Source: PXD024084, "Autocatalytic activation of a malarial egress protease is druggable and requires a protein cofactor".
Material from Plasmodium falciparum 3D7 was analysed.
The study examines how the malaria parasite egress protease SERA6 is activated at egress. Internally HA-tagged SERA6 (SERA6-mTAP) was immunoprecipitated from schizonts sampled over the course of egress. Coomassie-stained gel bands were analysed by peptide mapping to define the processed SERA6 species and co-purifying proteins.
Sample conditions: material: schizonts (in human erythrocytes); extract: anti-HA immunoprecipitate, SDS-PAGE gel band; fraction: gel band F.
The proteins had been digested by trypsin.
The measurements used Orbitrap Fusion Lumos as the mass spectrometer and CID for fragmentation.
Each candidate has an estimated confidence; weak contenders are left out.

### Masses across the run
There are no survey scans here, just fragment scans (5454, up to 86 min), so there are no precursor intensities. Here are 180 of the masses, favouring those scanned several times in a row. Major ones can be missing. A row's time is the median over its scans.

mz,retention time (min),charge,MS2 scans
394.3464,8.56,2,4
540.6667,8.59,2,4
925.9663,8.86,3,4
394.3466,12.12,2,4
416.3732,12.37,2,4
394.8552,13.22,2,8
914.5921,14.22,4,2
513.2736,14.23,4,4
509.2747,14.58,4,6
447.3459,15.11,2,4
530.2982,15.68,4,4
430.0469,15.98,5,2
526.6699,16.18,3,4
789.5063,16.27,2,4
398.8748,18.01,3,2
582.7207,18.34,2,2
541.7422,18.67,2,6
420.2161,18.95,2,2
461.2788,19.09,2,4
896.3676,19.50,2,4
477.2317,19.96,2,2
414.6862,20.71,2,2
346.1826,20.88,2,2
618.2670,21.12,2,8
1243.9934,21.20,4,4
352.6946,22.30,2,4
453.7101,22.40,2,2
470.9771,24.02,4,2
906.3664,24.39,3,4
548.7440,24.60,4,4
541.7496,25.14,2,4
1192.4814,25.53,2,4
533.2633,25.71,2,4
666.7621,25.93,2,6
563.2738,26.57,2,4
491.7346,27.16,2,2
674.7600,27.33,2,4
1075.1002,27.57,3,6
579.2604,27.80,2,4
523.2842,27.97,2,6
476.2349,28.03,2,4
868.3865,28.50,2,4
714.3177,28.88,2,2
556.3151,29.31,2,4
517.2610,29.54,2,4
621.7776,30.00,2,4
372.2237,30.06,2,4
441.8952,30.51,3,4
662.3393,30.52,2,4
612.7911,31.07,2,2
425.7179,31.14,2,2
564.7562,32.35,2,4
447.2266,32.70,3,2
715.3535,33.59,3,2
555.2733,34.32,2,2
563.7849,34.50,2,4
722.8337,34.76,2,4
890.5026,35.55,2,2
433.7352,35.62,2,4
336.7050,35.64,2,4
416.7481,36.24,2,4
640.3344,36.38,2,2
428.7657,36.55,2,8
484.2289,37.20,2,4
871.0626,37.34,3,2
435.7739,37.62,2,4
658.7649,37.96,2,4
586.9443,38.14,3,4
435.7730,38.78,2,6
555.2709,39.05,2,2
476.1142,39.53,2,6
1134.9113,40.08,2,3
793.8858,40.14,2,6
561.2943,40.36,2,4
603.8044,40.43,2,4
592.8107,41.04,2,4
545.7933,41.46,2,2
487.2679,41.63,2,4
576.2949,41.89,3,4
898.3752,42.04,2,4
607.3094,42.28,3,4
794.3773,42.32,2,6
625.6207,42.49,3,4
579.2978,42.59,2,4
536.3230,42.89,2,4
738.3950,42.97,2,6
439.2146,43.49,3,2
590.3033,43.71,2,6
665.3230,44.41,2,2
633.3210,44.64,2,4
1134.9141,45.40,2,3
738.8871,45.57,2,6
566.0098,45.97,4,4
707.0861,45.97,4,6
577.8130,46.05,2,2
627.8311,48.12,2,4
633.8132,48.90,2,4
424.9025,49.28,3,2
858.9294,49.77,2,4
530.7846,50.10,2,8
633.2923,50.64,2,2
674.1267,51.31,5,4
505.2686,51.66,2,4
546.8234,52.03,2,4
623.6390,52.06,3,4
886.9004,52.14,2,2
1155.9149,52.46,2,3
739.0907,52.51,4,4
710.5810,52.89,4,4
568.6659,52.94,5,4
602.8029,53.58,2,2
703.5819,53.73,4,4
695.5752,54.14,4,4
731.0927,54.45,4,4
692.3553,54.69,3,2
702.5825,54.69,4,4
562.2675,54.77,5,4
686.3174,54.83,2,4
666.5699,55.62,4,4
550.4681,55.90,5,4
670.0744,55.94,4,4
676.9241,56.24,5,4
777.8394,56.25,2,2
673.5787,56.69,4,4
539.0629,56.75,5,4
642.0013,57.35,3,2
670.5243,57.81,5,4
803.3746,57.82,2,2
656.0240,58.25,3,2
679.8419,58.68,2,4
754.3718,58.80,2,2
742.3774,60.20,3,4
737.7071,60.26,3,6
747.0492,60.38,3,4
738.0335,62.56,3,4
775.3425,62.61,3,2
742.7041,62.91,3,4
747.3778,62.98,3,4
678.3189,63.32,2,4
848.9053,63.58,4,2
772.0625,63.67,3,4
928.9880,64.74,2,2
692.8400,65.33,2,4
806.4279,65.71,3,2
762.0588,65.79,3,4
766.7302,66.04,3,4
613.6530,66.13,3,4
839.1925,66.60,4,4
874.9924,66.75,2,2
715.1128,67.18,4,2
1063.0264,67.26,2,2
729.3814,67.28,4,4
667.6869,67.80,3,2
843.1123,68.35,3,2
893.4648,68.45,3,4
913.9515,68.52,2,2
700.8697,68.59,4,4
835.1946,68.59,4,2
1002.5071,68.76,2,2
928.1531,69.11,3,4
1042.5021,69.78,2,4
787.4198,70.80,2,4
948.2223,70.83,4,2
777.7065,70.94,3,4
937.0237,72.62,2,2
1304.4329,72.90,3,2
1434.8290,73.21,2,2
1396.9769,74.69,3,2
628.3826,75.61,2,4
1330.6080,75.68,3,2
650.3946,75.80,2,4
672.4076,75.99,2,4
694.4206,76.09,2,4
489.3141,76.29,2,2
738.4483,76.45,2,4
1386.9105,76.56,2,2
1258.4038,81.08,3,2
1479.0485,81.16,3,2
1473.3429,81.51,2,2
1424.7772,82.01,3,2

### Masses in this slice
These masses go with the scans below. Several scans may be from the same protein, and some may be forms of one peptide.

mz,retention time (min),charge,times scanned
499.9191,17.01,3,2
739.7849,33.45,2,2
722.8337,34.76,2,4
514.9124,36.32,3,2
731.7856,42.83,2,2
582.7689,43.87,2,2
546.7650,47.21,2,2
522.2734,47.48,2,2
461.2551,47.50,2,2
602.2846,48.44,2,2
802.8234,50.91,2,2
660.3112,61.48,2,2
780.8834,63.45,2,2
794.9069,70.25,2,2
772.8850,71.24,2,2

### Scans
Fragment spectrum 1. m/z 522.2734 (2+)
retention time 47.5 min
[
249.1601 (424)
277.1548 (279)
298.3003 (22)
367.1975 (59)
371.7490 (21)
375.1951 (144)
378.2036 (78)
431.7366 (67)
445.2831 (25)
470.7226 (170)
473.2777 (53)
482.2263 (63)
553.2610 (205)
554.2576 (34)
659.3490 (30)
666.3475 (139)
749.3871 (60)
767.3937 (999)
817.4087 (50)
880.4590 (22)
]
Plausible peptides:
1) YLTLADGYK - 99%
Source protein: Rhoptry-associated protein 1 (PF3D7_1410400, Q8ILZ1)
Peak assignments:
249.1601 → a2
277.1548 → b2
367.1975 → y3
375.1951 → y7-H2O^2+
378.2036 → b3
431.7366 → y8-H2O^2+
473.2777 → b4-H2O
482.2263 → y4
553.2610 → y5
666.3475 → y6
749.3871 → y7-H2O
767.3937 → y7

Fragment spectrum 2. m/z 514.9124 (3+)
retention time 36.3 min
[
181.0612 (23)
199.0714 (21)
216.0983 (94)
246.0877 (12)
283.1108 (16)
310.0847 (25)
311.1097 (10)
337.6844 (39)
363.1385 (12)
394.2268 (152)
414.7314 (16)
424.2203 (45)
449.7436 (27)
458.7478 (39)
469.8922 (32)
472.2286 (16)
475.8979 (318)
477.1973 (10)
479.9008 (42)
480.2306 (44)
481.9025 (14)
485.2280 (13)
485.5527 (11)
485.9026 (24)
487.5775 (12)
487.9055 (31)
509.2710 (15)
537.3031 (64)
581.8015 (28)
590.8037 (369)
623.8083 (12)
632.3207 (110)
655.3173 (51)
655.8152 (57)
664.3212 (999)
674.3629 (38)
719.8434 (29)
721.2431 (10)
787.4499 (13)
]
Plausible peptides:
1) SQM[+15.9949]YTELHIYNK - 99%
Source protein: Rhoptry-associated protein 1 (PF3D7_1410400, Q8ILZ1)
Peak assignments:
199.0714 → b2-NH3
216.0983 → b2
337.6844 → y5^2+
394.2268 → y6^2+
424.2203 → y3
449.7436 → y7-H2O^2+
458.7478 → y7^2+
485.9026 → y11^3+
509.2710 → y8^2+
537.3031 → y4
581.8015 → y9-H2O^2+
590.8037 → y9^2+
632.3207 → y10-CH4SO^2+
655.3173 → y10-H2O^2+
655.8152 → y10-H2O^2+ isotope
664.3212 → y10^2+
674.3629 → y5
719.8434 → y11-NH3^2+
787.4499 → y6

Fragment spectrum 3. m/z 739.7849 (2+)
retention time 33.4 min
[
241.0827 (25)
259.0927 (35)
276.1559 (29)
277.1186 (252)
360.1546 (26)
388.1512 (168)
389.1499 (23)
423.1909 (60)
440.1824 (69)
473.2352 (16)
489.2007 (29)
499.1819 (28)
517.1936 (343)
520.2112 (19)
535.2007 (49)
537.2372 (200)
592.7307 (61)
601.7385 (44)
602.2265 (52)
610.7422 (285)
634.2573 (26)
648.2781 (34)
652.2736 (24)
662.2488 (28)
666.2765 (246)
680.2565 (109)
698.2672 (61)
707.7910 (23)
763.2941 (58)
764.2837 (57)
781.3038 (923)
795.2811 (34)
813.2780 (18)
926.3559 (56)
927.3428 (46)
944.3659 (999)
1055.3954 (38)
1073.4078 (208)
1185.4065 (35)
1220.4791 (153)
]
Plausible peptides:
1) EEFEYDENM[+15.9949]EK - 99%
Source protein: Rhoptry-associated protein 1 (PF3D7_1410400, Q8ILZ1)
Peak assignments:
241.0827 → b2-H2O
259.0927 → b2
276.1559 → y2
277.1186 → int(EF)
388.1512 → b3-H2O
423.1909 → y3
440.1824 → int(FEY)
473.2352 → y4-CH4SO
517.1936 → b4-H2O
520.2112 → y4-NH3
535.2007 → b4
537.2372 → y4
601.7385 → y9-H2O^2+
602.2265 → y9-NH3^2+
610.7422 → y9^2+
666.2765 → y5
680.2565 → b5-H2O
698.2672 → b5
707.7910 → prec-CH4SO^2+
763.2941 → y6-H2O
764.2837 → y6-NH3
781.3038 → y6
795.2811 → b6-H2O
926.3559 → y7-H2O
927.3428 → y7-NH3
944.3659 → y7
1055.3954 → y8-H2O
1073.4078 → y8
1185.4065 → b9-H2O
1220.4791 → y9

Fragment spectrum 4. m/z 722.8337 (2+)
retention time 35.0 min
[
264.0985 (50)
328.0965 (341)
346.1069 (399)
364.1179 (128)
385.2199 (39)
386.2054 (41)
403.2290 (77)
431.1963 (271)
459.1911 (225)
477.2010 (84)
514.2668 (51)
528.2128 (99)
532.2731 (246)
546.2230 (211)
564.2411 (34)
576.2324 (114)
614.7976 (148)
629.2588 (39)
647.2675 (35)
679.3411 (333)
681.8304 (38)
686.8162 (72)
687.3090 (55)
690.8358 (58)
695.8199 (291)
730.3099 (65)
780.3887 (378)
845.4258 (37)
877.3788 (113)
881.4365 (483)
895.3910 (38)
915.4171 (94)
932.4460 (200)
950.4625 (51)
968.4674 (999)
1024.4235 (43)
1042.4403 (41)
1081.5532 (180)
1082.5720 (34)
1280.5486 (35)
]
Plausible peptides:
1) ESM[+15.9949]ISTTFEQQK - 99%
Source protein: Rhoptry-associated protein 1 (PF3D7_1410400, Q8ILZ1)
Peak assignments:
346.1069 → b3-H2O
364.1179 → b3
385.2199 → y3-H2O
386.2054 → y3-NH3
403.2290 → y3
459.1911 → b4-H2O
477.2010 → b4
514.2668 → y4-H2O
532.2731 → y4
546.2230 → b5-H2O
614.7976 → y10^2+
647.2675 → b6-H2O
679.3411 → y5
690.8358 → prec-CH4SO^2+
780.3887 → y6
881.4365 → y7
895.3910 → b8-H2O
950.4625 → y8-H2O
968.4674 → y8
1024.4235 → b9-H2O
1042.4403 → b9
1081.5532 → y9
1280.5486 → b11-H2O

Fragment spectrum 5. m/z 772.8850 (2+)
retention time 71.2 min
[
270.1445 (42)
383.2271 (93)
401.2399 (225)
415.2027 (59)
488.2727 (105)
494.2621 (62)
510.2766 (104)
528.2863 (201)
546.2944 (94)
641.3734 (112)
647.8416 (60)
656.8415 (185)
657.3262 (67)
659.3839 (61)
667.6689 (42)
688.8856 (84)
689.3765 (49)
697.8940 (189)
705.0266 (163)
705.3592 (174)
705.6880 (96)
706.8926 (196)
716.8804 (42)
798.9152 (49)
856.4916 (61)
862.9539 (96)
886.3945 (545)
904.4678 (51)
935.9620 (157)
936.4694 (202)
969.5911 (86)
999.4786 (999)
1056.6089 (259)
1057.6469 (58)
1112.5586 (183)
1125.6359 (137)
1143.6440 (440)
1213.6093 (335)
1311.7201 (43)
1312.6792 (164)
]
Plausible peptides:
1) TMVTIINDYFEAK - 99%
Source protein: Rhoptry-associated protein 1 (PF3D7_1410400, Q8ILZ1)
Peak assignments:
415.2027 → b4-H2O
494.2621 → y4
528.2863 → b5-H2O
546.2944 → b5
641.3734 → b6-H2O
647.8416 → y11-H2O^2+
656.8415 → y11^2+
657.3262 → y5
659.3839 → b6
886.3945 → y7
999.4786 → y8
1112.5586 → y9
1213.6093 → y10
1312.6792 → y11

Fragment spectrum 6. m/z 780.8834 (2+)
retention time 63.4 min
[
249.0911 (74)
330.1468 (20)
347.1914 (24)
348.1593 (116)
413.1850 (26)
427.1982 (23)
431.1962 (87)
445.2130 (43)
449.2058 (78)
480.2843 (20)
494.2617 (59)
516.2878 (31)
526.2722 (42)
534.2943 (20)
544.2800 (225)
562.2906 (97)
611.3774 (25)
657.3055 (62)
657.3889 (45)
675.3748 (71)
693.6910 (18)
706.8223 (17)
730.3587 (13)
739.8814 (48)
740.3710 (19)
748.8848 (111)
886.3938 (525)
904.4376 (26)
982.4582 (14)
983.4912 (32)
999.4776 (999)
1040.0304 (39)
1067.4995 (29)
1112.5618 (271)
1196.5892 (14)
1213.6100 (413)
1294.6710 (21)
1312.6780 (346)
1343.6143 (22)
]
Against scan 5, the neutral mass is about 16.00 Da heavier. The peaks in common include that scan's y4, y7, y8, y9, y10 and y11. Moved by the same mass: scan 5's b5 to 562.2906, b6 to 675.3748.
Plausible peptides:
1) TM[+15.9949]VTIINDYFEAK - 99%
Source protein: Rhoptry-associated protein 1 (PF3D7_1410400, Q8ILZ1)
Peak assignments:
249.0911 → b2
330.1468 → b3-H2O
347.1914 → y3
348.1593 → b3
431.1962 → b4-H2O
449.2058 → b4
494.2617 → y4
534.2943 → a5
544.2800 → b5-H2O
562.2906 → b5
611.3774 → b6-CH4SO
675.3748 → b6
730.3587 → y12^2+
748.8848 → prec-CH4SO^2+
886.3938 → y7
904.4376 → b8
982.4582 → y8-NH3
999.4776 → y8
1067.4995 → b9
1112.5618 → y9
1213.6100 → y10
1294.6710 → y11-H2O
1312.6780 → y11
1343.6143 → b11

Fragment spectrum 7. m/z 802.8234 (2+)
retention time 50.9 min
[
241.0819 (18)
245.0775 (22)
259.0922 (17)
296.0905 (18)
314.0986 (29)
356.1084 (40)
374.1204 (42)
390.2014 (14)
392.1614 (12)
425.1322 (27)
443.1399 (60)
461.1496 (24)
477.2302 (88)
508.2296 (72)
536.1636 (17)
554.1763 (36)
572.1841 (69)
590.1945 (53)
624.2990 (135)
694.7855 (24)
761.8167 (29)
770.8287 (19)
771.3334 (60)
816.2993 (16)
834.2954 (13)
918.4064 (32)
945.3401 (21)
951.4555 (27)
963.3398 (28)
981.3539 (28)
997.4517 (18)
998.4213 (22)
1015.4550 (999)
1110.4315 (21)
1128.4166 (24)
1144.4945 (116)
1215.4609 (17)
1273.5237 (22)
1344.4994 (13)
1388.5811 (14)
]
Plausible peptides:
1) ESDEEPFM[+15.9949]FSENK - 99%
Source protein: Rhoptry-associated protein 1 (PF3D7_1410400, Q8ILZ1)
Peak assignments:
241.0819 → int(EE-H2O)
245.0775 → int(DE)
259.0922 → int(EE)
314.0986 → b3-H2O
356.1084 → int(DEE-H2O)
374.1204 → int(DEE)
390.2014 → y3
392.1614 → int(PFM[+15.9949])
443.1399 → b4-H2O
461.1496 → b4
477.2302 → y4
508.2296 → y8^2+
572.1841 → b5-H2O
590.1945 → b5
624.2990 → y5
694.7855 → y11^2+
770.8287 → prec-CH4SO^2+
771.3334 → y6
816.2993 → b7-H2O
918.4064 → y7
951.4555 → y8-CH4SO
963.3398 → b8-H2O
981.3539 → b8
997.4517 → y8-H2O
998.4213 → y8-NH3
1015.4550 → y8
1128.4166 → b9
1144.4945 → y9
1215.4609 → b10
1273.5237 → y10
1344.4994 → b11
1388.5811 → y11

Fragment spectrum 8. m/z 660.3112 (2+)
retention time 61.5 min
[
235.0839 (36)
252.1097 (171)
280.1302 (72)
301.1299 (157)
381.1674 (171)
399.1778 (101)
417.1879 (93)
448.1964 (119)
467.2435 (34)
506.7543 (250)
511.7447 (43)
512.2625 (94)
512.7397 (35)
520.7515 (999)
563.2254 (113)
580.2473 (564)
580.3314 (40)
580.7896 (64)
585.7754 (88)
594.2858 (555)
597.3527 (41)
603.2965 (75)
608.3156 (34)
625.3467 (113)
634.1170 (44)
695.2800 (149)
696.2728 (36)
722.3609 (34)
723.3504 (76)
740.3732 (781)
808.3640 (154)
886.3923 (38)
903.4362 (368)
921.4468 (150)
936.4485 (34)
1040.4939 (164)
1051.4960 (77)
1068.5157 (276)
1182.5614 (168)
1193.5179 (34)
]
Plausible peptides:
1) HNFLLDYHFN - 99%
Source protein: Rhoptry-associated protein 1 (PF3D7_1410400, Q8ILZ1)
Peak assignments:
235.0839 → b2-NH3
252.1097 → b2
280.1302 → y2
301.1299 → int(YH)
381.1674 → b3-H2O
399.1778 → b3
417.1879 → y3
448.1964 → int(YHF)
511.7447 → b8-H2O^2+
512.2625 → b4
520.7515 → b8^2+
563.2254 → y4-NH3
580.2473 → y4
585.7754 → b9-NH3^2+
594.2858 → b9^2+
597.3527 → a5
608.3156 → b5-NH3
625.3467 → b5
695.2800 → y5
722.3609 → b6-H2O
723.3504 → b6-NH3
740.3732 → b6
808.3640 → y6
903.4362 → b7
921.4468 → y7
1040.4939 → b8
1051.4960 → y8-NH3
1068.5157 → y8
1182.5614 → y9

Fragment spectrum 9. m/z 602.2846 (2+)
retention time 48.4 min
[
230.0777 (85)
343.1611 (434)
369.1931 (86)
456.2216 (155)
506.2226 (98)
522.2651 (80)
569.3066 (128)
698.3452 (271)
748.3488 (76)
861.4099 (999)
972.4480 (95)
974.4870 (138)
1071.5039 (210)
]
Plausible peptides:
1) NDIYELSHVN - 99%
Source protein: Rhoptry-associated protein 1 (PF3D7_1410400, Q8ILZ1)
Peak assignments:
230.0777 → b2
343.1611 → b3
369.1931 → y3
456.2216 → y4
506.2226 → b4
569.3066 → y5
698.3452 → y6
748.3488 → b6
861.4099 → y7
972.4480 → b8
974.4870 → y8
1071.5039 → b9

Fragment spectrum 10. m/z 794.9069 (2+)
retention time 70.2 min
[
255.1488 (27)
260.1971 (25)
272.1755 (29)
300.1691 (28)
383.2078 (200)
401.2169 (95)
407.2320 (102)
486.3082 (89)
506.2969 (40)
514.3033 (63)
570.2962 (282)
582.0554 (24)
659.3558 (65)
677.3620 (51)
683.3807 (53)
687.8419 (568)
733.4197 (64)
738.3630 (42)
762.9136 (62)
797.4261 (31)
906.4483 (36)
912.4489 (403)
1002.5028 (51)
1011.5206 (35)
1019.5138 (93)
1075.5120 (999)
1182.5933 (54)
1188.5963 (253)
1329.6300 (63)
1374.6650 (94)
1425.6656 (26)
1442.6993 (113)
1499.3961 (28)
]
Plausible peptides:
1) LTWIYDNIYM[+15.9949]IK - 99%
Source protein: Rhoptry-associated protein 1 (PF3D7_1410400, Q8ILZ1)
Peak assignments:
260.1971 → y2
272.1755 → int(WI-CO)
300.1691 → int(WI)
383.2078 → b3-H2O
401.2169 → b3
407.2320 → y3
486.3082 → a4
506.2969 → y4-CH4SO
514.3033 → b4
570.2962 → y4
659.3558 → b5-H2O
677.3620 → b5
683.3807 → y5
687.8419 → y10^2+
733.4197 → y6-CH4SO
738.3630 → y11^2+
762.9136 → prec-CH4SO^2+
797.4261 → y6
906.4483 → b7
912.4489 → y7
1002.5028 → b8-NH3
1011.5206 → y8-CH4SO
1019.5138 → b8
1075.5120 → y8
1182.5933 → b9
1188.5963 → y9
1329.6300 → b10
1374.6650 → y10
1425.6656 → b11-NH3
1442.6993 → b11

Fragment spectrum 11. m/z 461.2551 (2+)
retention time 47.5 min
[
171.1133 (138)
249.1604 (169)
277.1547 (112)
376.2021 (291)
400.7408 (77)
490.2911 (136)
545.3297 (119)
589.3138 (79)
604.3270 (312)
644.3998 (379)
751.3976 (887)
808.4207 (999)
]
Plausible peptides:
1) IGFNLTEK - 99%
Source protein: Rhoptry-associated protein 1 (PF3D7_1410400, Q8ILZ1)
Peak assignments:
171.1133 → b2
376.2021 → y6^2+
490.2911 → y4
604.3270 → y5
751.3976 → y6
808.4207 → y7

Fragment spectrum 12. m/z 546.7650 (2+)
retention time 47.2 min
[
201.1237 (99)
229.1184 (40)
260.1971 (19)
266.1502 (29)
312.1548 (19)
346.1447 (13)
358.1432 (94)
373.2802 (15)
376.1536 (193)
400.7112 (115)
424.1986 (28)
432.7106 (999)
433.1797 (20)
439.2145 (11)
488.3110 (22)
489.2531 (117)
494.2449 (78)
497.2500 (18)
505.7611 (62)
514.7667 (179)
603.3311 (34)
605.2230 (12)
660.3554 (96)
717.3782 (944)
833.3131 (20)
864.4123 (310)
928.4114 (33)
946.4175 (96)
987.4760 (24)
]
Plausible peptides:
1) DLM[+15.9949]GGDDLIK - 99%
Source protein: Rhoptry-associated protein 1 (PF3D7_1410400, Q8ILZ1)
Peak assignments:
201.1237 → a2
229.1184 → b2
260.1971 → y2
312.1548 → b3-CH4SO
358.1432 → b3-H2O
373.2802 → y3
376.1536 → b3
400.7112 → y8-CH4SO^2+
424.1986 → y8-NH3^2+
432.7106 → y8^2+
433.1797 → b4
488.3110 → y4
489.2531 → y9^2+
514.7667 → prec-CH4SO^2+
603.3311 → y5
605.2230 → b6
660.3554 → y6
717.3782 → y7
864.4123 → y8
928.4114 → b9-H2O
946.4175 → b9

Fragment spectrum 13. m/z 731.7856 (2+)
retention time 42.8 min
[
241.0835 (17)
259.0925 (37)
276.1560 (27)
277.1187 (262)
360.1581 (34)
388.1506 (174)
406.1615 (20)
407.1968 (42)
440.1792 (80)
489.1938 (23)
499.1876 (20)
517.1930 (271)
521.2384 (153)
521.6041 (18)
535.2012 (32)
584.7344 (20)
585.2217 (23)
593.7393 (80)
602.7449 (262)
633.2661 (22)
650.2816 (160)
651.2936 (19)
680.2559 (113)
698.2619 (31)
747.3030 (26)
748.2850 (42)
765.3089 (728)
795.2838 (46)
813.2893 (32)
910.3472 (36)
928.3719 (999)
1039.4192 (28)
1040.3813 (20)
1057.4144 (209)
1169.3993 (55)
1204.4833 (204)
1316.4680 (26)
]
Against scan 3, this peptide measures about 16.00 Da lighter. Recurring here: scan 3's b2, b4, b5 and y2. Shifted by that mass: that scan's y3 to 407.1968, y4 to 521.2384, y5 to 650.2816, y6 to 765.3089, y7 to 928.3719.
Plausible peptides:
1) EEFEYDENMEK - 99%
Source protein: Rhoptry-associated protein 1 (PF3D7_1410400, Q8ILZ1)
Peak assignments:
241.0835 → b2-H2O
259.0925 → b2
276.1560 → y2
277.1187 → int(EF)
388.1506 → b3-H2O
406.1615 → b3
407.1968 → y3
440.1792 → int(FEY)
517.1930 → b4-H2O
521.2384 → y4
535.2012 → b4
593.7393 → y9-H2O^2+
602.7449 → y9^2+
650.2816 → y5
680.2559 → b5-H2O
698.2619 → b5
747.3030 → y6-H2O
748.2850 → y6-NH3
765.3089 → y6
795.2838 → b6-H2O
813.2893 → b6
928.3719 → y7
1040.3813 → y8-NH3
1057.4144 → y8
1169.3993 → b9-H2O
1204.4833 → y9
1316.4680 → b10

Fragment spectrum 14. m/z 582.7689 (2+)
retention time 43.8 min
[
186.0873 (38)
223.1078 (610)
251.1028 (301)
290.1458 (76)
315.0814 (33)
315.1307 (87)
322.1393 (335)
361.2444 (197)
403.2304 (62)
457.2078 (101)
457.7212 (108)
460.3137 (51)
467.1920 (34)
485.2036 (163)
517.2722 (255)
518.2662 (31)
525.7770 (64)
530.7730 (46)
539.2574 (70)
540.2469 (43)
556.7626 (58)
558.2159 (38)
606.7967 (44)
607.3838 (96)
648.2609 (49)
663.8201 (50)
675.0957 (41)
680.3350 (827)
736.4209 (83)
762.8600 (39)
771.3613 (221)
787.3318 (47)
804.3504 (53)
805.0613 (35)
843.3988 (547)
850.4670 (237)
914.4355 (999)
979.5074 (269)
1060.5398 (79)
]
Plausible peptides:
1) SYAYYNLDR - 99%
Source protein: Rhoptry-associated protein 1 (PF3D7_1410400, Q8ILZ1)
Peak assignments:
223.1078 → a2
251.1028 → b2
290.1458 → y2
322.1393 → b3
403.2304 → y3
457.2078 → a4
457.7212 → y7^2+
467.1920 → b4-H2O
485.2036 → b4
517.2722 → y4
539.2574 → y8^2+
648.2609 → b5
680.3350 → y5
843.3988 → y6
914.4355 → y7

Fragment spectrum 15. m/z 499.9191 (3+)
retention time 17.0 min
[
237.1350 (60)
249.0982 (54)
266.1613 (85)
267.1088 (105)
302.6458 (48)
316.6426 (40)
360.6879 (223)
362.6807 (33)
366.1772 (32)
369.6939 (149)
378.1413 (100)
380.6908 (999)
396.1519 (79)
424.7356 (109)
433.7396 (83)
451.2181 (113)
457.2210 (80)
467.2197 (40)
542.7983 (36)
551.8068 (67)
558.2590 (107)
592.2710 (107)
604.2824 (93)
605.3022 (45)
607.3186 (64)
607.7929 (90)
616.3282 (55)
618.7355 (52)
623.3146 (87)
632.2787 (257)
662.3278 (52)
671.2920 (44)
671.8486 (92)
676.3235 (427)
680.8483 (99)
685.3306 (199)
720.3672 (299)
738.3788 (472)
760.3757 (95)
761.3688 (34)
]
Plausible peptides:
1) HEEVHKPEEVHK - 99%
Source protein: Parasite-infected erythrocyte surface protein (PF3D7_0501200, Q8I488)
Peak assignments:
237.1350 → int(VH)
249.0982 → b2-H2O
266.1613 → y2-H2O
267.1088 → b2
316.6426 → b5^2+
360.6879 → y6-H2O^2+
366.1772 → int(EVH)
369.6939 → y6^2+
378.1413 → b3-H2O
380.6908 → b6^2+
396.1519 → b3
424.7356 → y7-H2O^2+
433.7396 → y7^2+
542.7983 → y9-H2O^2+
551.8068 → y9^2+
558.2590 → b9^2+
592.2710 → int(PEEVH)
604.2824 → a5
607.3186 → y10-H2O^2+
607.7929 → b10^2+
616.3282 → y10^2+
623.3146 → y5-H2O
632.2787 → b5
671.8486 → y11-H2O^2+
676.3235 → b11^2+
680.8483 → y11^2+
720.3672 → y6-H2O
738.3788 → y6
760.3757 → b6

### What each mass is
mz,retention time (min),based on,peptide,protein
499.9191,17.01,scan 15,HEEVHKPEEVHK,Parasite-infected erythrocyte surface protein (Q8I488)
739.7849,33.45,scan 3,EEFEYDENM[+15.9949]EK,Rhoptry-associated protein 1 (Q8ILZ1)
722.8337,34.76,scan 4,ESM[+15.9949]ISTTFEQQK,Rhoptry-associated protein 1 (Q8ILZ1)
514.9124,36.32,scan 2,SQM[+15.9949]YTELHIYNK,Rhoptry-associated protein 1 (Q8ILZ1)
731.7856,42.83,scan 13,EEFEYDENMEK,Rhoptry-associated protein 1 (Q8ILZ1)
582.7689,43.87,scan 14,SYAYYNLDR,Rhoptry-associated protein 1 (Q8ILZ1)
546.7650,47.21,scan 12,DLM[+15.9949]GGDDLIK,Rhoptry-associated protein 1 (Q8ILZ1)
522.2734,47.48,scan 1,YLTLADGYK,Rhoptry-associated protein 1 (Q8ILZ1)
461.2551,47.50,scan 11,IGFNLTEK,Rhoptry-associated protein 1 (Q8ILZ1)
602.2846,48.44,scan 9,NDIYELSHVN,Rhoptry-associated protein 1 (Q8ILZ1)
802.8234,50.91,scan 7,ESDEEPFM[+15.9949]FSENK,Rhoptry-associated protein 1 (Q8ILZ1)
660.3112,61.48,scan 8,HNFLLDYHFN,Rhoptry-associated protein 1 (Q8ILZ1)
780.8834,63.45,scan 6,TM[+15.9949]VTIINDYFEAK,Rhoptry-associated protein 1 (Q8ILZ1)
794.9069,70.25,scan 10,LTWIYDNIYM[+15.9949]IK,Rhoptry-associated protein 1 (Q8ILZ1)
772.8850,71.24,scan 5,TMVTIINDYFEAK,Rhoptry-associated protein 1 (Q8ILZ1)

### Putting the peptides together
- Scans 1, 2, 3, 4, 5, 6, 7, 8, 9, 10, 11, 12, 13 and 14: 12 peptides of Rhoptry-associated protein 1 (PF3D7_1410400, Q8ILZ1). These scans cover residues 243-253, 268-280, 324-331, 377-388, 438-446, 450-459, 479-488, 563-574, 594-605, 644-653, 679-687 and 689-701 of its 782 residues.